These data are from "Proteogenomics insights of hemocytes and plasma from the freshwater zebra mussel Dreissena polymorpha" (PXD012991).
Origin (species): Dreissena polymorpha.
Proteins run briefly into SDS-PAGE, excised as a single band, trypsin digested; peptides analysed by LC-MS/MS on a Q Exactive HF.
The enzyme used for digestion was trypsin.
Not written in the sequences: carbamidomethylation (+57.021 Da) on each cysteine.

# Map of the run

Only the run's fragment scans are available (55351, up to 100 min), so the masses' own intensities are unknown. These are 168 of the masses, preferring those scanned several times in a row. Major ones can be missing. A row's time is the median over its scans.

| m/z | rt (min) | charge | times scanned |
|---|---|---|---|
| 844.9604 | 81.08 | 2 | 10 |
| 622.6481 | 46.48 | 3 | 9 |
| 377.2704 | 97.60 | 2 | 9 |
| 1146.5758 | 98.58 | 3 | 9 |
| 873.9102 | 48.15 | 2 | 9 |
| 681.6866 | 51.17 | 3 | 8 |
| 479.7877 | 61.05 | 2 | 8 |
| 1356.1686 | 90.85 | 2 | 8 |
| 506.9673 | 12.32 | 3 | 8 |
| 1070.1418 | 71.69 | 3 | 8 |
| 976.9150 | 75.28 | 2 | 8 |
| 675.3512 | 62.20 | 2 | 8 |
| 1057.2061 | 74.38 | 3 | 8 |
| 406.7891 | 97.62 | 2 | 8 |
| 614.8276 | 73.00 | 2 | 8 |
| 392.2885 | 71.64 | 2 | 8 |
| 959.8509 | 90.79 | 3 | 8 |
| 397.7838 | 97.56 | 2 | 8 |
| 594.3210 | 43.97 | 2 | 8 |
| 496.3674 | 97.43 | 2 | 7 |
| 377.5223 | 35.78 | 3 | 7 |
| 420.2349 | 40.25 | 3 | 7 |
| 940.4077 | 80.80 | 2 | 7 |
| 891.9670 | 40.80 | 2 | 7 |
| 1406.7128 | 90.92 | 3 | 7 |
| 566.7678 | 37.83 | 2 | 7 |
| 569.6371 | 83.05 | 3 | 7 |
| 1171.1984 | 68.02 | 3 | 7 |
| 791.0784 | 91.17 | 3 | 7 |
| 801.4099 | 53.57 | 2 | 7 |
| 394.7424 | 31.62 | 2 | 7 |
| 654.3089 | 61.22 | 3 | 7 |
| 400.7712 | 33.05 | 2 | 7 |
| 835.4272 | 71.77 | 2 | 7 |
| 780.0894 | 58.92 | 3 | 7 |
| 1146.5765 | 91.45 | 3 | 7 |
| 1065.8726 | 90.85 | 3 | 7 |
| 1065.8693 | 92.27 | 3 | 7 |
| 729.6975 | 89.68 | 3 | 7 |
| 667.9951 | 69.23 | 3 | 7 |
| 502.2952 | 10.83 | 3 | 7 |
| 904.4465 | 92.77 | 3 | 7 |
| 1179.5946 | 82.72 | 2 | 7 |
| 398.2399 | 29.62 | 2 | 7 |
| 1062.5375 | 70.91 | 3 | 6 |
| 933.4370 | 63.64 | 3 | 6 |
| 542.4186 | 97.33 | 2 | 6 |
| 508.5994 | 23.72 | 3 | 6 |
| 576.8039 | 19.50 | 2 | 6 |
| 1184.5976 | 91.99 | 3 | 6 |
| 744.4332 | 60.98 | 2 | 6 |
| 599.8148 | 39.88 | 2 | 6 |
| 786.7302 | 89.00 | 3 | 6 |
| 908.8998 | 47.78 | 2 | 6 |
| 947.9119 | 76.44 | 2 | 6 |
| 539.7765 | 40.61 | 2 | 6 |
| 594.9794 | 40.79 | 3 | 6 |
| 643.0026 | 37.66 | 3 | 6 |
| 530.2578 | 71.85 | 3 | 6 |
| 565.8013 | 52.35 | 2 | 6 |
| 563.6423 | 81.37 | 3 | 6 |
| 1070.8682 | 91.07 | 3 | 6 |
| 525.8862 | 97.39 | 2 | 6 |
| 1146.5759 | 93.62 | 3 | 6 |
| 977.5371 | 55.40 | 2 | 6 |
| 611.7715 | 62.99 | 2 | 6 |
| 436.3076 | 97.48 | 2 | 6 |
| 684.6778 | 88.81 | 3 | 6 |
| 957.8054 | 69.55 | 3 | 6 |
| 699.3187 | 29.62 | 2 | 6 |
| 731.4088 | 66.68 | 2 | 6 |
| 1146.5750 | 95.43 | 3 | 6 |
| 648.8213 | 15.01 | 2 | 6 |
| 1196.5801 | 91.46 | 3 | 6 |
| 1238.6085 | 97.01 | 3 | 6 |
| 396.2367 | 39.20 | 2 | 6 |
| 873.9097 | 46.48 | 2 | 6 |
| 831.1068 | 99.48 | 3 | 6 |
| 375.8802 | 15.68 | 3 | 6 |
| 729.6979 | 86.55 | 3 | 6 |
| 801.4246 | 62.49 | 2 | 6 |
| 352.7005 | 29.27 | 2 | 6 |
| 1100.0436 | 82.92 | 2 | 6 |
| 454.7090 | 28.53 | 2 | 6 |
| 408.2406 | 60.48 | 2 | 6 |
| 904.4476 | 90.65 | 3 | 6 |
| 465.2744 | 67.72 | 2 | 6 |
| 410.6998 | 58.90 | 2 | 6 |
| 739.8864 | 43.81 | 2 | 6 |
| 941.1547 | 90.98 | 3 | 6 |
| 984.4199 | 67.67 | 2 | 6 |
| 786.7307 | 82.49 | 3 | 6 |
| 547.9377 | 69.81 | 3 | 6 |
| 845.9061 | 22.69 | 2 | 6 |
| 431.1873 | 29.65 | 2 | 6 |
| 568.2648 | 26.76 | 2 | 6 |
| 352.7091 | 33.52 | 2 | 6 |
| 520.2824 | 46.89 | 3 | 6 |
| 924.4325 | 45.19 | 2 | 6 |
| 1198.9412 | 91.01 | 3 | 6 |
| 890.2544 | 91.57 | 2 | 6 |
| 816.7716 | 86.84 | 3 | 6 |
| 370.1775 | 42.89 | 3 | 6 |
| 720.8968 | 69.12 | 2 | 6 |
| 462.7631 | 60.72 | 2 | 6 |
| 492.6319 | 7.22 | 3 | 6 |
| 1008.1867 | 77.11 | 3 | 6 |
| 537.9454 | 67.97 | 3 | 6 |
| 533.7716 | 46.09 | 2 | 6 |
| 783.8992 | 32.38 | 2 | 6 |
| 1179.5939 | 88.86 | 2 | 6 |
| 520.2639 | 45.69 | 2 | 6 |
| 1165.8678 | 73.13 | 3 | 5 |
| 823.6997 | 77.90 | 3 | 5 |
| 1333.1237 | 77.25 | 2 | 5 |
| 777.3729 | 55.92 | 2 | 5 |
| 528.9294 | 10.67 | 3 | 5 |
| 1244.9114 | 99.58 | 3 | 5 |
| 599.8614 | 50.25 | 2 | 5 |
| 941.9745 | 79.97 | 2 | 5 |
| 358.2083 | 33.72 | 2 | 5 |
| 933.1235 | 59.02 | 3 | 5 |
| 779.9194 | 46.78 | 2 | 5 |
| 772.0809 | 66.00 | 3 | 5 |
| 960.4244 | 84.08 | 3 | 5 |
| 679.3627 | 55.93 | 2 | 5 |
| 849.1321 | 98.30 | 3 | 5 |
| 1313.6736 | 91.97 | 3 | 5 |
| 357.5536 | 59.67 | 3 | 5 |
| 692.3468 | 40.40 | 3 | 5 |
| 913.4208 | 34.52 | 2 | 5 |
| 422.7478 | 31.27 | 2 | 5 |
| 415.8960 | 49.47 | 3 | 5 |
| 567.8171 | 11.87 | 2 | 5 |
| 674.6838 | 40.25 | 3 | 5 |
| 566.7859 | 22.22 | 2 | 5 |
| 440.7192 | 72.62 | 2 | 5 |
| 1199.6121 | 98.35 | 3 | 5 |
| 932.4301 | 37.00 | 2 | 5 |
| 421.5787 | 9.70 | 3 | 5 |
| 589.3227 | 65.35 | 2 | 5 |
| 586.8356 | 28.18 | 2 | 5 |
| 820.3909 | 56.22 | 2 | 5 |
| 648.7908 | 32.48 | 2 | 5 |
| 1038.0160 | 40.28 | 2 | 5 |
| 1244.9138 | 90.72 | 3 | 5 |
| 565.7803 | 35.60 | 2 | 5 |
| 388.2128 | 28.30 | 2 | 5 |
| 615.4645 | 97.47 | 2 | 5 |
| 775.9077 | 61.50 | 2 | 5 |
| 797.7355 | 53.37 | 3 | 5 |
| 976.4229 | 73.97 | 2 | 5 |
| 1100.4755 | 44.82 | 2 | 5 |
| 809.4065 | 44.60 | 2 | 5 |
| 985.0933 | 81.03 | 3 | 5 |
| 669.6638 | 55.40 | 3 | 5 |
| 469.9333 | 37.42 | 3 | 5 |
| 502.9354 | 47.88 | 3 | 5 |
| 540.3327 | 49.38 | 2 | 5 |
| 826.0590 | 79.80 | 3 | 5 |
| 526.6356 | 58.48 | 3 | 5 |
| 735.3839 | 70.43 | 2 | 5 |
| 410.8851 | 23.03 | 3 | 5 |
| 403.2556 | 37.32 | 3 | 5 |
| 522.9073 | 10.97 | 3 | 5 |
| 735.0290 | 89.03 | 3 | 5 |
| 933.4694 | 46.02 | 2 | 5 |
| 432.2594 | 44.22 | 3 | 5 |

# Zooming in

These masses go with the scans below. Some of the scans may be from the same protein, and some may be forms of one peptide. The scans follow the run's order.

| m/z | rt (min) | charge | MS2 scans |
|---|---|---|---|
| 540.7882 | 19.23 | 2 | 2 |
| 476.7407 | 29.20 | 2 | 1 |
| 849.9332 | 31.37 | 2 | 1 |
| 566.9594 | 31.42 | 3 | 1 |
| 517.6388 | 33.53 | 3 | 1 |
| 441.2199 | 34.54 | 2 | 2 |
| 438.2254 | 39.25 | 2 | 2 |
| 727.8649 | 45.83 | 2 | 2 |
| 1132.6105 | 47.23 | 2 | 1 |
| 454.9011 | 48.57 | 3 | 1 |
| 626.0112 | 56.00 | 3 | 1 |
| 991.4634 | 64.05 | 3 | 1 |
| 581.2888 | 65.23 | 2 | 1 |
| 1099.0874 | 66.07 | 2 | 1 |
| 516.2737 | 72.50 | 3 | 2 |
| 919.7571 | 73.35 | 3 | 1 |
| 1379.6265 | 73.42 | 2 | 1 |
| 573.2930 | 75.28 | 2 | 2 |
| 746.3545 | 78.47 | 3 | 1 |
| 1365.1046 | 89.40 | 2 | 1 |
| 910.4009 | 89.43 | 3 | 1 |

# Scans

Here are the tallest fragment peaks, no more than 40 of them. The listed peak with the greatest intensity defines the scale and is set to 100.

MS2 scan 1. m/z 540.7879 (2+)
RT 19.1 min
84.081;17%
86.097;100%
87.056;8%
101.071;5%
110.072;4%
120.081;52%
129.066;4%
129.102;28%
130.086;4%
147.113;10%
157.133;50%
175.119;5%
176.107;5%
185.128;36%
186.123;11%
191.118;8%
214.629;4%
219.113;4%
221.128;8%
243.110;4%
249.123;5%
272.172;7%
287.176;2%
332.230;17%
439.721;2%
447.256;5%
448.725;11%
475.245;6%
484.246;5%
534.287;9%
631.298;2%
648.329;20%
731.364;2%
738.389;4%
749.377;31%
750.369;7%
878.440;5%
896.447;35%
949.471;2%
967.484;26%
Sequence: IAFTNSDGKK
Posterior probability: 99%
From: Uncharacterized protein (DPMN_074247, A0A9D3YEM0)
Ions assigned:
84.081;17% (imm(K-NH3))
86.097;100% (imm(L/I))
87.056;8% (imm(N))
101.071;5% (?)
110.072;4% (?)
120.081;52% (imm(F))
129.066;4% (?)
129.102;28% (y1-H2O)
130.086;4% (y1-NH3)
147.113;10% (y1)
157.133;50% (a2)
175.119;5% (?)
176.107;5% (?)
185.128;36% (b2)
186.123;11% (internal-GK)
191.118;8% (internal-AF-CO)
214.629;4% (?)
219.113;4% (internal-AF)
221.128;8% (internal-FT-CO)
243.110;4% (?)
249.123;5% (internal-FT)
272.172;7% (?)
287.176;2% (?)
332.230;17% (y3)
439.721;2% (y8-H2O^2+)
447.256;5% (y4)
448.725;11% (y8^2+)
475.245;6% (y9-H2O^2+)
484.246;5% (y9^2+)
534.287;9% (y5)
631.298;2% (y6-NH3)
648.329;20% (y6)
731.364;2% (y7-H2O)
738.389;4% (?)
749.377;31% (y7)
750.369;7% (?)
878.440;5% (y8-H2O)
896.447;35% (y8)
949.471;2% (y9-H2O)
967.484;26% (y9)

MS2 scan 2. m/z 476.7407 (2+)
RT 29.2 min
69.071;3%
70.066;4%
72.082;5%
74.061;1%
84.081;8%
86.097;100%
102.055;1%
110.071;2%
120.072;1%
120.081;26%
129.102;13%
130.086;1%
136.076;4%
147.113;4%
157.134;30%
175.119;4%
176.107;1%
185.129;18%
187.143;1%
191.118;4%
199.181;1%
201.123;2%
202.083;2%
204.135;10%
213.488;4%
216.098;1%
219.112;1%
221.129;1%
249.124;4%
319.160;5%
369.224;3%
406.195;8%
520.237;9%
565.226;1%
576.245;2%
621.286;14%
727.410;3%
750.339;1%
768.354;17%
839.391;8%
Compared with scan 1, the neutral mass is about 128.09 Da lighter. The peaks in common include scan 1's b2 and y1. Moved by the same mass: scan 1's y3 to 204.135 (y2 here), y4 to 319.160 (y3 here), y5 to 406.195 (y4 here), y6 to 520.237 (y5 here), y7 to 621.286 (y6 here).
Sequence: IAFTNSDGK
Posterior probability: 99%
From: Uncharacterized protein (DPMN_074247, A0A9D3YEM0)
Ions assigned:
69.071;3% (?)
70.066;4% (?)
72.082;5% (?)
74.061;1% (imm(T))
84.081;8% (imm(K-NH3))
86.097;100% (imm(L/I))
102.055;1% (?)
110.071;2% (?)
120.072;1% (?)
120.081;26% (imm(F))
129.102;13% (y1-H2O)
130.086;1% (y1-NH3)
136.076;4% (?)
147.113;4% (y1)
157.134;30% (a2)
175.119;4% (?)
176.107;1% (?)
185.129;18% (b2)
187.143;1% (?)
191.118;4% (internal-AF-CO)
199.181;1% (?)
201.123;2% (?)
202.083;2% (internal-NS)
204.135;10% (y2)
213.488;4% (?)
216.098;1% (internal-TN)
219.112;1% (internal-AF)
221.129;1% (internal-FT-CO)
249.124;4% (internal-FT)
319.160;5% (y3)
369.224;3% (?)
406.195;8% (y4)
520.237;9% (y5)
565.226;1% (?)
576.245;2% (?)
621.286;14% (y6)
727.410;3% (?)
750.339;1% (y7-H2O)
768.354;17% (y7)
839.391;8% (y8)

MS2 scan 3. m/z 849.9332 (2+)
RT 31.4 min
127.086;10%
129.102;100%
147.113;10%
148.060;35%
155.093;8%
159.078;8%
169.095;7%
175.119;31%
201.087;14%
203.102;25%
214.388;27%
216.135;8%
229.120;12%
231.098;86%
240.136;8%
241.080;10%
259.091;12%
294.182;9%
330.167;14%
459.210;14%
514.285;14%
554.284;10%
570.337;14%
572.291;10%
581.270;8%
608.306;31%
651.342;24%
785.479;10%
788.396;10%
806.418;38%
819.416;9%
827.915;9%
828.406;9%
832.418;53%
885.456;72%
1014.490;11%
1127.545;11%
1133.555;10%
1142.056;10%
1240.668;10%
Sequence: TEVELLEPHHHVMK
Posterior probability: 99%
From: Glycogen [starch] synthase (DPMN_010027, A0A9D4N0R5)
Ions assigned:
127.086;10% (?)
129.102;100% (y1-H2O)
147.113;10% (y1)
148.060;35% (?)
155.093;8% (?)
159.078;8% (?)
169.095;7% (?)
175.119;31% (?)
201.087;14% (?)
203.102;25% (a2)
214.388;27% (?)
216.135;8% (?)
229.120;12% (?)
231.098;86% (b2)
240.136;8% (?)
241.080;10% (?)
259.091;12% (?)
294.182;9% (?)
330.167;14% (b3)
459.210;14% (b4)
514.285;14% (y4)
554.284;10% (b5-H2O)
570.337;14% (?)
572.291;10% (b5)
581.270;8% (?)
608.306;31% (internal-PHHHV)
651.342;24% (y5)
785.479;10% (?)
788.396;10% (y6)
806.418;38% (?)
819.416;9% (?)
827.915;9% (?)
828.406;9% (?)
832.418;53% (?)
885.456;72% (y7)
1014.490;11% (y8)
1127.545;11% (?)
1133.555;10% (?)
1142.056;10% (?)
1240.668;10% (y10)

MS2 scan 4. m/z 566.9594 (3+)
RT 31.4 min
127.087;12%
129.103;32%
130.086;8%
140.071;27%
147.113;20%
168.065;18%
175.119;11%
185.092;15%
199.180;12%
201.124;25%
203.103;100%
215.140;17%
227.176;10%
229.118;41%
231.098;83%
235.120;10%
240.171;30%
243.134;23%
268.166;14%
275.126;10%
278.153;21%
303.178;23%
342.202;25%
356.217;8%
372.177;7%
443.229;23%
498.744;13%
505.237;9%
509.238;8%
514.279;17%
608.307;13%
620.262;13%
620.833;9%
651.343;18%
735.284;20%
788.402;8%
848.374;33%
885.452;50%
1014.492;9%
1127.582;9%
Same neutral mass as scan 3, at another charge and at about the same time. The peaks in common include scan 3's b2, y1, y4, y5, y6, y7 and y8.
Sequence: TEVELLEPHHHVMK
Posterior probability: 99%
From: Glycogen [starch] synthase (DPMN_010027, A0A9D4N0R5)
Ions assigned:
127.087;12% (?)
129.103;32% (y1-H2O)
130.086;8% (y1-NH3)
140.071;27% (?)
147.113;20% (y1)
168.065;18% (?)
175.119;11% (?)
185.092;15% (?)
199.180;12% (internal-LL-CO)
201.124;25% (internal-EV-CO)
203.103;100% (a2)
215.140;17% (internal-EL-CO)
227.176;10% (internal-LL)
229.118;41% (internal-EV)
231.098;83% (b2)
235.120;10% (internal-PH)
240.171;30% (?)
243.134;23% (internal-EL)
268.166;14% (?)
275.126;10% (internal-HH)
278.153;21% (y2)
303.178;23% (?)
342.202;25% (internal-VEL)
356.217;8% (internal-ELL)
372.177;7% (internal-PHH)
443.229;23% (y7^2+)
498.744;13% (y8-H2O^2+)
505.237;9% (internal-HHVM)
509.238;8% (internal-PHHH)
514.279;17% (y4)
608.307;13% (internal-PHHHV)
620.262;13% (?)
620.833;9% (y10^2+)
651.343;18% (y5)
735.284;20% (?)
788.402;8% (y6)
848.374;33% (?)
885.452;50% (y7)
1014.492;9% (y8)
1127.582;9% (y9)

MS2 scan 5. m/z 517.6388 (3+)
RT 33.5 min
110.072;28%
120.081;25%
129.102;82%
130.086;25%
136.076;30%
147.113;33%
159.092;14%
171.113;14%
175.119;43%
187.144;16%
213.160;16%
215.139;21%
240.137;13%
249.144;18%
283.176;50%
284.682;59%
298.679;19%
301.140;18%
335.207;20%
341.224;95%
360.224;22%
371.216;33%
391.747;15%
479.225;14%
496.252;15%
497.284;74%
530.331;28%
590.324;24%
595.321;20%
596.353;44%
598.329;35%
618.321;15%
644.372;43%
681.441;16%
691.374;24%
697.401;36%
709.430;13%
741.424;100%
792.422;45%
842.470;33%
Sequence: RKPDVITPNGLNVK
Posterior probability: 99%
From: Glycogen [starch] synthase (DPMN_010027, A0A9D4N0R5)
Ions assigned:
110.072;28% (?)
120.081;25% (?)
129.102;82% (y1-H2O)
130.086;25% (y1-NH3)
136.076;30% (?)
147.113;33% (y1)
159.092;14% (?)
171.113;14% (?)
175.119;43% (?)
187.144;16% (?)
213.160;16% (?)
215.139;21% (?)
240.137;13% (b4-H2O^2+)
249.144;18% (b4^2+)
283.176;50% (?)
284.682;59% (?)
298.679;19% (b5^2+)
301.140;18% (?)
335.207;20% (?)
341.224;95% (?)
360.224;22% (y3)
371.216;33% (y7^2+)
391.747;15% (?)
479.225;14% (?)
496.252;15% (internal-PNGLN)
497.284;74% (b4)
530.331;28% (y5)
590.324;24% (?)
595.321;20% (internal-PNGLNV)
596.353;44% (b5)
598.329;35% (?)
618.321;15% (?)
644.372;43% (y6)
681.441;16% (a6)
691.374;24% (?)
697.401;36% (?)
709.430;13% (b6)
741.424;100% (y7)
792.422;45% (?)
842.470;33% (y8)

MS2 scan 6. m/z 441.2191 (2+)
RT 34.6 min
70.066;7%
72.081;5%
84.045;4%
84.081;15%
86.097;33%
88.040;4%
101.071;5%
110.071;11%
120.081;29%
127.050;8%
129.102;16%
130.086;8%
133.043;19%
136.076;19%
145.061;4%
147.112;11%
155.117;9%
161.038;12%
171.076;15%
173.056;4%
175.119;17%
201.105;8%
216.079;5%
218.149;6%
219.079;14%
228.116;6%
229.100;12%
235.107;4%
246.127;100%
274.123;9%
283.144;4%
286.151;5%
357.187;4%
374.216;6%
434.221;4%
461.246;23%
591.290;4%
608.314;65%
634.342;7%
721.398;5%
Sequence: CIFSAQR
Posterior probability: 99%
From: Glycogen [starch] synthase (DPMN_010027, A0A9D4N0R5)
Ions assigned:
70.066;7% (?)
72.081;5% (?)
84.045;4% (imm(Q-NH3))
84.081;15% (?)
86.097;33% (imm(L/I))
88.040;4% (?)
101.071;5% (imm(Q))
110.071;11% (?)
120.081;29% (imm(F))
127.050;8% (?)
129.102;16% (?)
130.086;8% (?)
133.043;19% (a1)
136.076;19% (?)
145.061;4% (?)
147.112;11% (?)
155.117;9% (?)
161.038;12% (?)
171.076;15% (?)
173.056;4% (?)
175.119;17% (y1)
201.105;8% (?)
216.079;5% (?)
218.149;6% (?)
219.079;14% (?)
228.116;6% (?)
229.100;12% (?)
235.107;4% (internal-FS)
246.127;100% (a2)
274.123;9% (b2)
283.144;4% (?)
286.151;5% (y2-NH3)
357.187;4% (y3-NH3)
374.216;6% (y3)
434.221;4% (?)
461.246;23% (y4)
591.290;4% (y5-NH3)
608.314;65% (y5)
634.342;7% (?)
721.398;5% (y6)

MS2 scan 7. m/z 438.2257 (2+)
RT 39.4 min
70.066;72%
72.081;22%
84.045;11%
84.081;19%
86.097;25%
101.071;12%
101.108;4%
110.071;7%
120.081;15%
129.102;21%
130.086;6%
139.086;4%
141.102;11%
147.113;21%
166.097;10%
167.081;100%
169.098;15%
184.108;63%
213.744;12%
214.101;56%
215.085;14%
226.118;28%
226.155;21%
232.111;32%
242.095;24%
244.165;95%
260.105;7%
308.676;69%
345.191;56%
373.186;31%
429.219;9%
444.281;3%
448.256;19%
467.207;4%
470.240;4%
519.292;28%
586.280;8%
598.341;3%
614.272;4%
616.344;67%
Sequence: QMPAGFPK
Posterior probability: 99%
From: Uncharacterized protein (DPMN_074247, A0A9D3YEM0)
Ions assigned:
70.066;72% (imm(P))
72.081;22% (?)
84.045;11% (imm(Q-NH3))
84.081;19% (imm(K-NH3))
86.097;25% (?)
101.071;12% (a1)
101.108;4% (imm(K))
110.071;7% (?)
120.081;15% (imm(F))
129.102;21% (y1-H2O)
130.086;6% (y1-NH3)
139.086;4% (?)
141.102;11% (internal-PA-CO)
147.113;21% (y1)
166.097;10% (?)
167.081;100% (?)
169.098;15% (internal-PA)
184.108;63% (?)
213.744;12% (?)
214.101;56% (?)
215.085;14% (?)
226.118;28% (internal-PAG)
226.155;21% (y2-H2O)
232.111;32% (a2)
242.095;24% (b2-H2O)
244.165;95% (y2)
260.105;7% (b2)
308.676;69% (y6^2+)
345.191;56% (?)
373.186;31% (internal-PAGF)
429.219;9% (p-H2O^2+)
444.281;3% (?)
448.256;19% (y4)
467.207;4% (b5-H2O)
470.240;4% (internal-PAGFP)
519.292;28% (y5)
586.280;8% (?)
598.341;3% (?)
614.272;4% (b6-H2O)
616.344;67% (y6)

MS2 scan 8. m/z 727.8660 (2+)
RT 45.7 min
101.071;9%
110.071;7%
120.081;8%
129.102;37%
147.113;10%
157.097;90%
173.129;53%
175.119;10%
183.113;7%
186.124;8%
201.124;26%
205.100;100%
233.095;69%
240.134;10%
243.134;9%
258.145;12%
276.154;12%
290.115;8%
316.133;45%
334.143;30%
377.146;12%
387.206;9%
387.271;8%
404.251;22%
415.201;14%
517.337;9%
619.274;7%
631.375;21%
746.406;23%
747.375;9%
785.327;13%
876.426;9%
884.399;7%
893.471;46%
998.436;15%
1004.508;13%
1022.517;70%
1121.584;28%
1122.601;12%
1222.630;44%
Sequence: TMTVEFDNLKEK
Posterior probability: 99%
From: Uncharacterized protein (DPMN_074247, A0A9D3YEM0)
Ions assigned:
101.071;9% (?)
110.071;7% (?)
120.081;8% (imm(F))
129.102;37% (y1-H2O)
147.113;10% (y1)
157.097;90% (?)
173.129;53% (internal-TV-CO)
175.119;10% (?)
183.113;7% (internal-TV-H2O)
186.124;8% (?)
201.124;26% (internal-TV)
205.100;100% (a2)
233.095;69% (b2)
240.134;10% (?)
243.134;9% (?)
258.145;12% (y2-H2O)
276.154;12% (y2)
290.115;8% (?)
316.133;45% (b3-H2O)
334.143;30% (b3)
377.146;12% (internal-FDN)
387.206;9% (?)
387.271;8% (?)
404.251;22% (y3)
415.201;14% (b4-H2O)
517.337;9% (y4)
619.274;7% (?)
631.375;21% (y5)
746.406;23% (y6)
747.375;9% (?)
785.327;13% (?)
876.426;9% (?)
884.399;7% (?)
893.471;46% (y7)
998.436;15% (?)
1004.508;13% (y8-H2O)
1022.517;70% (y8)
1121.584;28% (y9)
1122.601;12% (?)
1222.630;44% (y10)

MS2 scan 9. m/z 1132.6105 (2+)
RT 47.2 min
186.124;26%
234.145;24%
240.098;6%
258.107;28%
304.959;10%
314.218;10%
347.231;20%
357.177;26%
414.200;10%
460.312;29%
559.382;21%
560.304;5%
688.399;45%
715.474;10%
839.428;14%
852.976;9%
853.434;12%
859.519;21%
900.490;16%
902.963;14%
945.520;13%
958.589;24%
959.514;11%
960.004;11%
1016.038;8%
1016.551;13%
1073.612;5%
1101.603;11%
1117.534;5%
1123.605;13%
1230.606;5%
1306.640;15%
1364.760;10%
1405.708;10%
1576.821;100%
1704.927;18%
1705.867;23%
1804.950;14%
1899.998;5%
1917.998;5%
Sequence: STSVGKKPDQYDVGSGVVLLSK
Posterior probability: 99%
From: Uncharacterized protein (DPMN_074247, A0A9D3YEM0)
Ions assigned:
186.124;26% (internal-GK)
234.145;24% (y2)
240.098;6% (?)
258.107;28% (b3-H2O)
304.959;10% (?)
314.218;10% (internal-GKK)
347.231;20% (y3)
357.177;26% (b4-H2O)
414.200;10% (b5-H2O)
460.312;29% (y4)
559.382;21% (y5)
560.304;5% (b6)
688.399;45% (b7)
715.474;10% (y7)
839.428;14% (?)
852.976;9% (y16^2+)
853.434;12% (b17^2+)
859.519;21% (y9)
900.490;16% (b9)
902.963;14% (b18^2+)
945.520;13% (y18^2+)
958.589;24% (y10)
959.514;11% (b19^2+)
960.004;11% (?)
1016.038;8% (b20^2+)
1016.551;13% (?)
1073.612;5% (y11)
1101.603;11% (?)
1117.534;5% (?)
1123.605;13% (p-H2O^2+)
1230.606;5% (?)
1306.640;15% (b12)
1364.760;10% (y13)
1405.708;10% (b13)
1576.821;100% (y15)
1704.927;18% (y16)
1705.867;23% (b17)
1804.950;14% (?)
1899.998;5% (b19-H2O)
1917.998;5% (b19)

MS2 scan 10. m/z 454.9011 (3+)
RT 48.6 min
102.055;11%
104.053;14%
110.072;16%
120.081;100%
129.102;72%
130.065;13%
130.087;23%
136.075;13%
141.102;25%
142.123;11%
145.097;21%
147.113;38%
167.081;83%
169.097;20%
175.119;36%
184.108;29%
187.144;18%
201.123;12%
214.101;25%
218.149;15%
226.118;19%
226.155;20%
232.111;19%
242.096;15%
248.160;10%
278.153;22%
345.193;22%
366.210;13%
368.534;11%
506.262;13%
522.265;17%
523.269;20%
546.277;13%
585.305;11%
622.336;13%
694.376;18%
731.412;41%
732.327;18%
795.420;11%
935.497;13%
Against scan 7, the neutral mass is about 487.24 Da heavier. The peaks in common include scan 7's y1. Moved by the same mass: scan 7's y2 to 731.412 (y6 here), y4 to 935.497 (y8 here).
Sequence: QMPAGFPKVEMK
Posterior probability: 90%
From: Uncharacterized protein (DPMN_074247, A0A9D3YEM0)
Ions assigned:
102.055;11% (imm(E))
104.053;14% (imm(M))
110.072;16% (?)
120.081;100% (imm(F))
129.102;72% (y1-H2O)
130.065;13% (?)
130.087;23% (y1-NH3)
136.075;13% (?)
141.102;25% (?)
142.123;11% (?)
145.097;21% (?)
147.113;38% (y1)
167.081;83% (?)
169.097;20% (?)
175.119;36% (?)
184.108;29% (?)
187.144;18% (?)
201.123;12% (?)
214.101;25% (?)
218.149;15% (?)
226.118;19% (internal-PAG)
226.155;20% (?)
232.111;19% (a2)
242.096;15% (b2-H2O)
248.160;10% (?)
278.153;22% (y2)
345.193;22% (?)
366.210;13% (y6^2+)
368.534;11% (y10^3+)
506.262;13% (y4)
522.265;17% (?)
523.269;20% (?)
546.277;13% (?)
585.305;11% (internal-PKVEM)
622.336;13% (?)
694.376;18% (?)
731.412;41% (y6)
732.327;18% (?)
795.420;11% (?)
935.497;13% (y8)

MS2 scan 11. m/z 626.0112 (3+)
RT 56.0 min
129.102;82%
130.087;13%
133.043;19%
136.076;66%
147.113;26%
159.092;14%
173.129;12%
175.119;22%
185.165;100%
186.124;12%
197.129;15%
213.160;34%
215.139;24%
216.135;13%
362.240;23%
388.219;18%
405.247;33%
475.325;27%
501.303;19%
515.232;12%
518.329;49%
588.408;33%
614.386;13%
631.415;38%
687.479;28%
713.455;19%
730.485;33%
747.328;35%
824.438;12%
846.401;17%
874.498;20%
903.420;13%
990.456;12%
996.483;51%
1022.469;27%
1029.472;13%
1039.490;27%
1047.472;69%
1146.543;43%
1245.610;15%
Sequence: KPDQYDVGSGVVLLSK[+43.0058]K
Posterior probability: 90%
From: Uncharacterized protein (DPMN_074247, A0A9D3YEM0)
Ions assigned:
129.102;82% (y1-H2O)
130.087;13% (y1-NH3)
133.043;19% (?)
136.076;66% (imm(Y))
147.113;26% (y1)
159.092;14% (?)
173.129;12% (?)
175.119;22% (?)
185.165;100% (internal-VL-CO)
186.124;12% (?)
197.129;15% (?)
213.160;34% (internal-VL)
215.139;24% (?)
216.135;13% (?)
362.240;23% (?)
388.219;18% (y3-NH3)
405.247;33% (y3)
475.325;27% (?)
501.303;19% (y4-NH3)
515.232;12% (b10-H2O^2+)
518.329;49% (y4)
588.408;33% (?)
614.386;13% (y5-NH3)
631.415;38% (y5)
687.479;28% (?)
713.455;19% (y6-NH3)
730.485;33% (y6)
747.328;35% (b6)
824.438;12% (?)
846.401;17% (b7)
874.498;20% (?)
903.420;13% (b8)
990.456;12% (b9)
996.483;51% (?)
1022.469;27% (?)
1029.472;13% (b10-H2O)
1039.490;27% (?)
1047.472;69% (b10)
1146.543;43% (b11)
1245.610;15% (b12)

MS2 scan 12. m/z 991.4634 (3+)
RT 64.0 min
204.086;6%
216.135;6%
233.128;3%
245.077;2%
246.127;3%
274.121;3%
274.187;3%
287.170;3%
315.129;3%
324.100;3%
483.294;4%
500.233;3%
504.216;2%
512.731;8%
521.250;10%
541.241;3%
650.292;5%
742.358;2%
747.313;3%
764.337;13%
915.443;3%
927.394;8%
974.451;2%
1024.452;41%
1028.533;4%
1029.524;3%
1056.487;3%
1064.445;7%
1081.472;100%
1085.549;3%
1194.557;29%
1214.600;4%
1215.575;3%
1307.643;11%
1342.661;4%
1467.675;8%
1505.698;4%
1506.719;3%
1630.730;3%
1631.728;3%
Sequence: SKAPVSTDELGEQYCLIGPYNESCVR
Posterior probability: 99%
From: Glycogen [starch] synthase (DPMN_010027, A0A9D4N0R5)
Ions assigned:
204.086;6% (?)
216.135;6% (b2)
233.128;3% (?)
245.077;2% (internal-DE)
246.127;3% (internal-CL-CO)
274.121;3% (internal-CL)
274.187;3% (y2)
287.170;3% (b3)
315.129;3% (internal-GEQ)
324.100;3% (internal-YC)
483.294;4% (b5)
500.233;3% (internal-PVSTD)
504.216;2% (?)
512.731;8% (y8^2+)
521.250;10% (y4)
541.241;3% (y9^2+)
650.292;5% (y5)
742.358;2% (?)
747.313;3% (y6-NH3)
764.337;13% (y6)
915.443;3% (b9)
927.394;8% (y7)
974.451;2% (?)
1024.452;41% (y8)
1028.533;4% (b10)
1029.524;3% (?)
1056.487;3% (?)
1064.445;7% (y9-NH3)
1081.472;100% (y9)
1085.549;3% (b11)
1194.557;29% (y10)
1214.600;4% (b12)
1215.575;3% (?)
1307.643;11% (y11)
1342.661;4% (b13)
1467.675;8% (y12)
1505.698;4% (?)
1506.719;3% (?)
1630.730;3% (y13)
1631.728;3% (y13 isotope)

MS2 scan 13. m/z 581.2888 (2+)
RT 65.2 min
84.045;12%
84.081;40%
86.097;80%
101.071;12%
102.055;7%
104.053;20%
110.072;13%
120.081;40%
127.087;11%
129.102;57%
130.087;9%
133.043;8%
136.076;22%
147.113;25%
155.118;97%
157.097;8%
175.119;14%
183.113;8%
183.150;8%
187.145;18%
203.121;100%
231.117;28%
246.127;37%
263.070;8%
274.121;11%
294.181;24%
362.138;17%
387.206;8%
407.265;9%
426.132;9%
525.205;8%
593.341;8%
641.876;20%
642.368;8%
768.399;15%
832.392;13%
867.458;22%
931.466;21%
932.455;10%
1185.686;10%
Sequence: VMVDM[+15.9949]YIFK
Posterior probability: 99%
From: Uncharacterized protein (DPMN_074247, A0A9D3YEM0)
Ions assigned:
84.045;12% (?)
84.081;40% (imm(K-NH3))
86.097;80% (imm(L/I))
101.071;12% (?)
102.055;7% (?)
104.053;20% (imm(M))
110.072;13% (?)
120.081;40% (imm(F))
127.087;11% (?)
129.102;57% (y1-H2O)
130.087;9% (y1-NH3)
133.043;8% (?)
136.076;22% (imm(Y))
147.113;25% (y1)
155.118;97% (?)
157.097;8% (?)
175.119;14% (?)
183.113;8% (?)
183.150;8% (?)
187.145;18% (?)
203.121;100% (a2)
231.117;28% (b2)
246.127;37% (?)
263.070;8% (internal-DM[+15.9949])
274.121;11% (?)
294.181;24% (y2)
362.138;17% (internal-VDM[+15.9949])
387.206;8% (?)
407.265;9% (y3)
426.132;9% (internal-DM[+15.9949]Y)
525.205;8% (internal-VDM[+15.9949]Y)
593.341;8% (?)
641.876;20% (?)
642.368;8% (?)
768.399;15% (?)
832.392;13% (y6)
867.458;22% (y7-CH4SO)
931.466;21% (y7)
932.455;10% (?)
1185.686;10% (?)

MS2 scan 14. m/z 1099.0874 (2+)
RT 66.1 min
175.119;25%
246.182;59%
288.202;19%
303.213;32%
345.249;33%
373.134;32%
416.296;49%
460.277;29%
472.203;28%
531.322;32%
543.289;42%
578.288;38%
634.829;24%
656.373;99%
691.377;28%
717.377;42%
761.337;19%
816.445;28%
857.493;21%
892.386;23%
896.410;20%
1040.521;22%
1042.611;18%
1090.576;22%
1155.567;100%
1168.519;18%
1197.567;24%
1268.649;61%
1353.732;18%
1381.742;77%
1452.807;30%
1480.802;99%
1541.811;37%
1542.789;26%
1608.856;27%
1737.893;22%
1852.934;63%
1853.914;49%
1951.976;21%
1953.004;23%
Sequence: SLRGEIPTGEDILVQEDVVK
Posterior probability: 99%
From: Glycogen [starch] synthase (DPMN_010027, A0A9D4N0R5)
Ions assigned:
175.119;25% (?)
246.182;59% (y2)
288.202;19% (?)
303.213;32% (?)
345.249;33% (y3)
373.134;32% (internal-QED)
416.296;49% (?)
460.277;29% (y4)
472.203;28% (internal-VQED)
531.322;32% (?)
543.289;42% (b5)
578.288;38% (b11^2+)
634.829;24% (b12^2+)
656.373;99% (b6)
691.377;28% (b13^2+)
717.377;42% (y6)
761.337;19% (?)
816.445;28% (y7)
857.493;21% (?)
892.386;23% (?)
896.410;20% (?)
1040.521;22% (?)
1042.611;18% (y9)
1090.576;22% (p-NH3^2+)
1155.567;100% (b11)
1168.519;18% (?)
1197.567;24% (?)
1268.649;61% (b12)
1353.732;18% (a13)
1381.742;77% (b13)
1452.807;30% (a14)
1480.802;99% (b14)
1541.811;37% (y14)
1542.789;26% (?)
1608.856;27% (b15)
1737.893;22% (b16)
1852.934;63% (b17)
1853.914;49% (?)
1951.976;21% (b18)
1953.004;23% (?)

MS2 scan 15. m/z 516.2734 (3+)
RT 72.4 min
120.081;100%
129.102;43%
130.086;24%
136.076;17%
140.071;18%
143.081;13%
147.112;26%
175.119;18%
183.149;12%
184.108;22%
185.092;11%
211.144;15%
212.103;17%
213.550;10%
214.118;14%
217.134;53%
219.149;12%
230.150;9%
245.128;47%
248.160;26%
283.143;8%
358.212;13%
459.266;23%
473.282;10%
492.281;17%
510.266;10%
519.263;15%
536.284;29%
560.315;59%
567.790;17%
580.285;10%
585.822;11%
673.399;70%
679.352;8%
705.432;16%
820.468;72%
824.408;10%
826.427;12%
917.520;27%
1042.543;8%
Sequence: QTFVFRFEPFTK
Posterior probability: 90%
From: Uncharacterized protein (DPMN_074247, A0A9D3YEM0)
Ions assigned:
120.081;100% (imm(F))
129.102;43% (y1-H2O)
130.086;24% (y1-NH3)
136.076;17% (?)
140.071;18% (?)
143.081;13% (?)
147.112;26% (y1)
175.119;18% (?)
183.149;12% (?)
184.108;22% (?)
185.092;11% (?)
211.144;15% (?)
212.103;17% (b2-H2O)
213.550;10% (?)
214.118;14% (?)
217.134;53% (?)
219.149;12% (?)
230.150;9% (y2-H2O)
245.128;47% (?)
248.160;26% (y2)
283.143;8% (?)
358.212;13% (?)
459.266;23% (?)
473.282;10% (?)
492.281;17% (y4)
510.266;10% (p-H2O^3+)
519.263;15% (b8-H2O^2+)
536.284;29% (y8^2+)
560.315;59% (?)
567.790;17% (b9-H2O^2+)
580.285;10% (internal-FRFE)
585.822;11% (y9^2+)
673.399;70% (?)
679.352;8% (?)
705.432;16% (?)
820.468;72% (?)
824.408;10% (?)
826.427;12% (?)
917.520;27% (?)
1042.543;8% (?)
Apparently also in the isolation window: IPFLSALNR, 2+, precursor 515.81. Ions: 175.119 = y1; 211.144 = b2; 358.212 = b3; 473.282 = y4; 560.315 = y5; 673.399 = y6; 820.468 = y7; 917.520 = y8

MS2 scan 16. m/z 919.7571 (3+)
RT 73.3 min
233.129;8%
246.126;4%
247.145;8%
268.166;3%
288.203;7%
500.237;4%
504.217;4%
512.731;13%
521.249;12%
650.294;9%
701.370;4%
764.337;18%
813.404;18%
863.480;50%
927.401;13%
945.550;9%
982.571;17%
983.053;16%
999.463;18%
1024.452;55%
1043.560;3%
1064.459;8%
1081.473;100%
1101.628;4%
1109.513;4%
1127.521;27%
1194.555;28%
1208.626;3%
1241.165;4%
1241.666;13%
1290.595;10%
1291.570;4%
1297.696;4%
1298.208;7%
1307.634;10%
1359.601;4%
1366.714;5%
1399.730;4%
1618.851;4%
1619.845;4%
Relative to scan 12, the neutral mass is about 215.12 Da lighter. The peaks in common include that scan's y5, y6, y7, y8, y8^2+, y9, y10 and y11. Shifted by that mass: that scan's b10 to 813.404 (b8 here), b12 to 999.463 (b10 here), b13 to 1127.521 (b11 here).
Sequence: APVSTDELGEQYCLIGPYNESCVR
Posterior probability: 99%
From: Glycogen [starch] synthase (DPMN_010027, A0A9D4N0R5)
Ions assigned:
233.129;8% (?)
246.126;4% (?)
247.145;8% (?)
268.166;3% (b3)
288.203;7% (?)
500.237;4% (internal-PVSTD)
504.217;4% (?)
512.731;13% (y8^2+)
521.249;12% (y4)
650.294;9% (y5)
701.370;4% (?)
764.337;18% (y6)
813.404;18% (b8)
863.480;50% (?)
927.401;13% (y7)
945.550;9% (?)
982.571;17% (?)
983.053;16% (?)
999.463;18% (b10)
1024.452;55% (y8)
1043.560;3% (?)
1064.459;8% (y9-NH3)
1081.473;100% (y9)
1101.628;4% (?)
1109.513;4% (b11-H2O)
1127.521;27% (b11)
1194.555;28% (y10)
1208.626;3% (?)
1241.165;4% (?)
1241.666;13% (?)
1290.595;10% (b12)
1291.570;4% (?)
1297.696;4% (?)
1298.208;7% (?)
1307.634;10% (y11)
1359.601;4% (?)
1366.714;5% (?)
1399.730;4% (?)
1618.851;4% (?)
1619.845;4% (?)

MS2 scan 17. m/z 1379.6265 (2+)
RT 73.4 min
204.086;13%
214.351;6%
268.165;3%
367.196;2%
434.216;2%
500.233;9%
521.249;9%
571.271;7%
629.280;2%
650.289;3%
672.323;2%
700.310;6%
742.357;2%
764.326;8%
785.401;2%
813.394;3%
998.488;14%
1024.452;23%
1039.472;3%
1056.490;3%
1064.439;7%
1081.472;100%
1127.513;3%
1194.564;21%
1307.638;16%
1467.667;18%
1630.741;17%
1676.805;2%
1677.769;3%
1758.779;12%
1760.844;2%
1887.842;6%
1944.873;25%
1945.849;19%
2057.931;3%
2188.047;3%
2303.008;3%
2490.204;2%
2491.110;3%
Sequence: APVSTDELGEQYCLIGPYNESCVR at M+1
Posterior probability: 99%
From: Glycogen [starch] synthase (DPMN_010027, A0A9D4N0R5)
Ions assigned:
204.086;13% (?)
214.351;6% (?)
268.165;3% (b3)
367.196;2% (?)
434.216;2% (y3)
500.233;9% (internal-PVSTD)
521.249;9% (y4)
571.271;7% (b6)
629.280;2% (internal-PVSTDE)
650.289;3% (y5)
672.323;2% (a7)
700.310;6% (b7)
742.357;2% (?)
764.326;8% (y6)
785.401;2% (a8)
813.394;3% (b8)
998.488;14% (?)
1024.452;23% (y8)
1039.472;3% (?)
1056.490;3% (?)
1064.439;7% (y9-NH3)
1081.472;100% (y9)
1127.513;3% (b11)
1194.564;21% (y10)
1307.638;16% (y11)
1467.667;18% (y12)
1630.741;17% (y13)
1676.805;2% (b15)
1677.769;3% (?)
1758.779;12% (y14)
1760.844;2% (?)
1887.842;6% (y15)
1944.873;25% (y16)
1945.849;19% (?)
2057.931;3% (y17)
2188.047;3% (?)
2303.008;3% (?)
2490.204;2% (?)
2491.110;3% (?)

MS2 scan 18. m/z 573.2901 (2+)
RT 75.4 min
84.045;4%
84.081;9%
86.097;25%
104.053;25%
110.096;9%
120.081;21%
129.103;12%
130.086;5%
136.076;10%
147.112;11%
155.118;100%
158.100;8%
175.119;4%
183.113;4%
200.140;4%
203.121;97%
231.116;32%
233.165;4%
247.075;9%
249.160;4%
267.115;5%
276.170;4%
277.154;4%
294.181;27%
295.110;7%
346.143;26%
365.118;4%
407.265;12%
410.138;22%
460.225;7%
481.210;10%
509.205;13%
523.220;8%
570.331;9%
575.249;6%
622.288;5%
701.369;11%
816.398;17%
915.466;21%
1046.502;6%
Relative to scan 13, the neutral mass is about 16.00 Da lighter. Recurring here: scan 13's b2, y1, y2 and y3. Shifted by that mass: that scan's y6 to 816.398, y7 to 915.466.
Sequence: VMVDMYIFK
Posterior probability: 99%
From: Uncharacterized protein (DPMN_074247, A0A9D3YEM0)
Ions assigned:
84.045;4% (?)
84.081;9% (imm(K-NH3))
86.097;25% (imm(L/I))
104.053;25% (imm(M))
110.096;9% (?)
120.081;21% (imm(F))
129.103;12% (y1-H2O)
130.086;5% (y1-NH3)
136.076;10% (imm(Y))
147.112;11% (y1)
155.118;100% (?)
158.100;8% (?)
175.119;4% (?)
183.113;4% (?)
200.140;4% (?)
203.121;97% (a2)
231.116;32% (b2)
233.165;4% (?)
247.075;9% (internal-DM)
249.160;4% (?)
267.115;5% (internal-MY-CO)
276.170;4% (y2-H2O)
277.154;4% (y2-NH3)
294.181;27% (y2)
295.110;7% (internal-MY)
346.143;26% (internal-MVD)
365.118;4% (?)
407.265;12% (y3)
410.138;22% (internal-DMY)
460.225;7% (?)
481.210;10% (?)
509.205;13% (internal-VDMY)
523.220;8% (internal-DMYI)
570.331;9% (y4)
575.249;6% (?)
622.288;5% (?)
701.369;11% (y5)
816.398;17% (y6)
915.466;21% (y7)
1046.502;6% (y8)

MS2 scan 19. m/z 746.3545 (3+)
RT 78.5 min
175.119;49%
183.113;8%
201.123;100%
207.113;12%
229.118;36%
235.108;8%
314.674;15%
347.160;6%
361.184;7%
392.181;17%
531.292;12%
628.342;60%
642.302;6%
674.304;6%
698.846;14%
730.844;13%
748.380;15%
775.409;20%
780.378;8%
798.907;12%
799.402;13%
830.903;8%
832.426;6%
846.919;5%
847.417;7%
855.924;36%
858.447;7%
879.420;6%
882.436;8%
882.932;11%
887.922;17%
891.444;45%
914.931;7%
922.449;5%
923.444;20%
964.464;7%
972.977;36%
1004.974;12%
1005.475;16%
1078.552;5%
Sequence: DLYANVVFSGGTTM[+15.9949]FSGIADR
Posterior probability: 40%
Ions assigned:
175.119;49% (y1)
183.113;8% (?)
201.123;100% (a2)
207.113;12% (internal-YA-CO)
229.118;36% (b2)
235.108;8% (internal-YA)
314.674;15% (?)
347.160;6% (?)
361.184;7% (y3)
392.181;17% (b3)
531.292;12% (y5)
628.342;60% (?)
642.302;6% (?)
674.304;6% (?)
698.846;14% (?)
730.844;13% (?)
748.380;15% (?)
775.409;20% (?)
780.378;8% (?)
798.907;12% (y16-CH4SO^2+)
799.402;13% (y16-CH4SO^2+ isotope)
830.903;8% (y16^2+)
832.426;6% (?)
846.919;5% (?)
847.417;7% (?)
855.924;36% (y17-CH4SO^2+)
858.447;7% (?)
879.420;6% (y17-NH3^2+)
882.436;8% (?)
882.932;11% (?)
887.922;17% (y17^2+)
891.444;45% (y18-CH4SO^2+)
914.931;7% (y18-NH3^2+)
922.449;5% (?)
923.444;20% (y18^2+)
964.464;7% (?)
972.977;36% (y19-CH4SO^2+)
1004.974;12% (y19^2+)
1005.475;16% (y19^2+ isotope)
1078.552;5% (?)

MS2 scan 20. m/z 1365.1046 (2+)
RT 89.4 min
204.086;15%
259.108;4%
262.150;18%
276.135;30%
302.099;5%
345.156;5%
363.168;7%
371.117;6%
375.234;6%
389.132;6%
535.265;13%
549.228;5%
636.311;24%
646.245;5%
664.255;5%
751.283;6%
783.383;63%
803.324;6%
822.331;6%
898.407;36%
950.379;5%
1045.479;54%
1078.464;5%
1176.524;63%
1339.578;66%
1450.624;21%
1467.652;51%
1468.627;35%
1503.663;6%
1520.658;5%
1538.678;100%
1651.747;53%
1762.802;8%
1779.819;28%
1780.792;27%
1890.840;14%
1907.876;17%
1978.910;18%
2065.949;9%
Sequence: FQSADDSAQQLAQYMFDFTCLSR
Posterior probability: 99%
From: Glycogen [starch] synthase (DPMN_010027, A0A9D4N0R5)
Ions assigned:
204.086;15% (?)
259.108;4% (b2-NH3)
262.150;18% (y2)
276.135;30% (b2)
302.099;5% (internal-ADD)
345.156;5% (b3-H2O)
363.168;7% (b3)
371.117;6% (?)
375.234;6% (y3)
389.132;6% (internal-SADD)
535.265;13% (y4)
549.228;5% (b5)
636.311;24% (y5)
646.245;5% (b6-H2O)
664.255;5% (b6)
751.283;6% (b7)
783.383;63% (y6)
803.324;6% (?)
822.331;6% (b8)
898.407;36% (y7)
950.379;5% (b9)
1045.479;54% (y8)
1078.464;5% (?)
1176.524;63% (y9)
1339.578;66% (y10)
1450.624;21% (y11-NH3)
1467.652;51% (y11)
1468.627;35% (?)
1503.663;6% (?)
1520.658;5% (y12-H2O)
1538.678;100% (y12)
1651.747;53% (y13)
1762.802;8% (y14-NH3)
1779.819;28% (y14)
1780.792;27% (?)
1890.840;14% (y15-NH3)
1907.876;17% (y15)
1978.910;18% (y16)
2065.949;9% (y17)

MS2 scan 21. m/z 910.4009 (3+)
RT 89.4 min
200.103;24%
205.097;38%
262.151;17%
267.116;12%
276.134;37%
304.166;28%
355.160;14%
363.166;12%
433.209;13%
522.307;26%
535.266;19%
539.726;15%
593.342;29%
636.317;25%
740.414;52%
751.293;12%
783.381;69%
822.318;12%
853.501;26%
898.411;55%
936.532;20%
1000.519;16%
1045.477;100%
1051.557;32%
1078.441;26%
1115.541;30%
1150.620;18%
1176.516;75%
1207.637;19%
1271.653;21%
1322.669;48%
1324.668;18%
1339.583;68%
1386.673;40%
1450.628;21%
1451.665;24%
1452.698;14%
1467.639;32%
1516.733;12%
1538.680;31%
The same neutral mass as scan 20, at another charge and at about the same time. Shared peaks include that scan's y5, y6, y7, y8, y9, y10, y11 and y12.
Sequence: FQSADDSAQQLAQYMFDFTCLSR
Posterior probability: 99%
From: Glycogen [starch] synthase (DPMN_010027, A0A9D4N0R5)
Ions assigned:
200.103;24% (internal-AQ)
205.097;38% (?)
262.151;17% (y2)
267.116;12% (?)
276.134;37% (b2)
304.166;28% (?)
355.160;14% (?)
363.166;12% (b3)
433.209;13% (?)
522.307;26% (?)
535.266;19% (y4)
539.726;15% (?)
593.342;29% (?)
636.317;25% (y5)
740.414;52% (?)
751.293;12% (b7)
783.381;69% (y6)
822.318;12% (b8)
853.501;26% (?)
898.411;55% (y7)
936.532;20% (?)
1000.519;16% (?)
1045.477;100% (y8)
1051.557;32% (?)
1078.441;26% (b10)
1115.541;30% (?)
1150.620;18% (?)
1176.516;75% (y9)
1207.637;19% (?)
1271.653;21% (?)
1322.669;48% (?)
1324.668;18% (?)
1339.583;68% (y10)
1386.673;40% (?)
1450.628;21% (y11-NH3)
1451.665;24% (?)
1452.698;14% (?)
1467.639;32% (y11)
1516.733;12% (?)
1538.680;31% (y12)

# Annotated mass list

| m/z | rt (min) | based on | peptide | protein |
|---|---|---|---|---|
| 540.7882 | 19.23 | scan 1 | IAFTNSDGKK | Uncharacterized protein (A0A9D3YEM0) |
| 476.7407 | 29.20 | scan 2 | IAFTNSDGK | Uncharacterized protein (A0A9D3YEM0) |
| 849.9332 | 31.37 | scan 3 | TEVELLEPHHHVMK | Glycogen [starch] synthase (A0A9D4N0R5) |
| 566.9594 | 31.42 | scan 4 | TEVELLEPHHHVMK | Glycogen [starch] synthase (A0A9D4N0R5) |
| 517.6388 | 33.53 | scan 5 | RKPDVITPNGLNVK | Glycogen [starch] synthase (A0A9D4N0R5) |
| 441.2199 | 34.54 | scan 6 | CIFSAQR | Glycogen [starch] synthase (A0A9D4N0R5) |
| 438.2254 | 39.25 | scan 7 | QMPAGFPK | Uncharacterized protein (A0A9D3YEM0) |
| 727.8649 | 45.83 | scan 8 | TMTVEFDNLKEK | Uncharacterized protein (A0A9D3YEM0) |
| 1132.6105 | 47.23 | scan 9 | STSVGKKPDQYDVGSGVVLLSK | Uncharacterized protein (A0A9D3YEM0) |
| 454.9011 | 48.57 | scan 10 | QMPAGFPKVEMK | Uncharacterized protein (A0A9D3YEM0) |
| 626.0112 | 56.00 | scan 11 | KPDQYDVGSGVVLLSK[+43.0058]K | Uncharacterized protein (A0A9D3YEM0) |
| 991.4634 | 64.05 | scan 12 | SKAPVSTDELGEQYCLIGPYNESCVR | Glycogen [starch] synthase (A0A9D4N0R5) |
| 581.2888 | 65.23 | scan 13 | VMVDM[+15.9949]YIFK | Uncharacterized protein (A0A9D3YEM0) |
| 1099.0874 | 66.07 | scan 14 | SLRGEIPTGEDILVQEDVVK | Glycogen [starch] synthase (A0A9D4N0R5) |
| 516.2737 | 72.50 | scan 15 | QTFVFRFEPFTK | Uncharacterized protein (A0A9D3YEM0) |
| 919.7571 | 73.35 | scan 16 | APVSTDELGEQYCLIGPYNESCVR | Glycogen [starch] synthase (A0A9D4N0R5) |
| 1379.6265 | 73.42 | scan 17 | APVSTDELGEQYCLIGPYNESCVR at M+1 | Glycogen [starch] synthase (A0A9D4N0R5) |
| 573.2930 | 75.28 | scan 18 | VMVDMYIFK | Uncharacterized protein (A0A9D3YEM0) |
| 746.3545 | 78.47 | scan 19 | DLYANVVFSGGTTM[+15.9949]FSGIADR (only a guess) | - |
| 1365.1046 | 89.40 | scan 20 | FQSADDSAQQLAQYMFDFTCLSR | Glycogen [starch] synthase (A0A9D4N0R5) |
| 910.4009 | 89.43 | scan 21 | FQSADDSAQQLAQYMFDFTCLSR | Glycogen [starch] synthase (A0A9D4N0R5) |

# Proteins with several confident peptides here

- Scans 1, 2, 7, 8, 9, 10, 11, 13, 15 and 18: 9 peptides of Uncharacterized protein (DPMN_074247, A0A9D3YEM0). These scans cover residues 14-25, 29-40, 85-106, 160-168 and 227-249 of its 327 residues.
- Scans 3, 4, 5, 6, 12, 14, 16, 17, 20 and 21: 7 peptides of Glycogen [starch] synthase (DPMN_010027, A0A9D4N0R5). These scans cover residues 9-48, 232-245, 368-387, 391-397 and 517-539 of its 636 residues.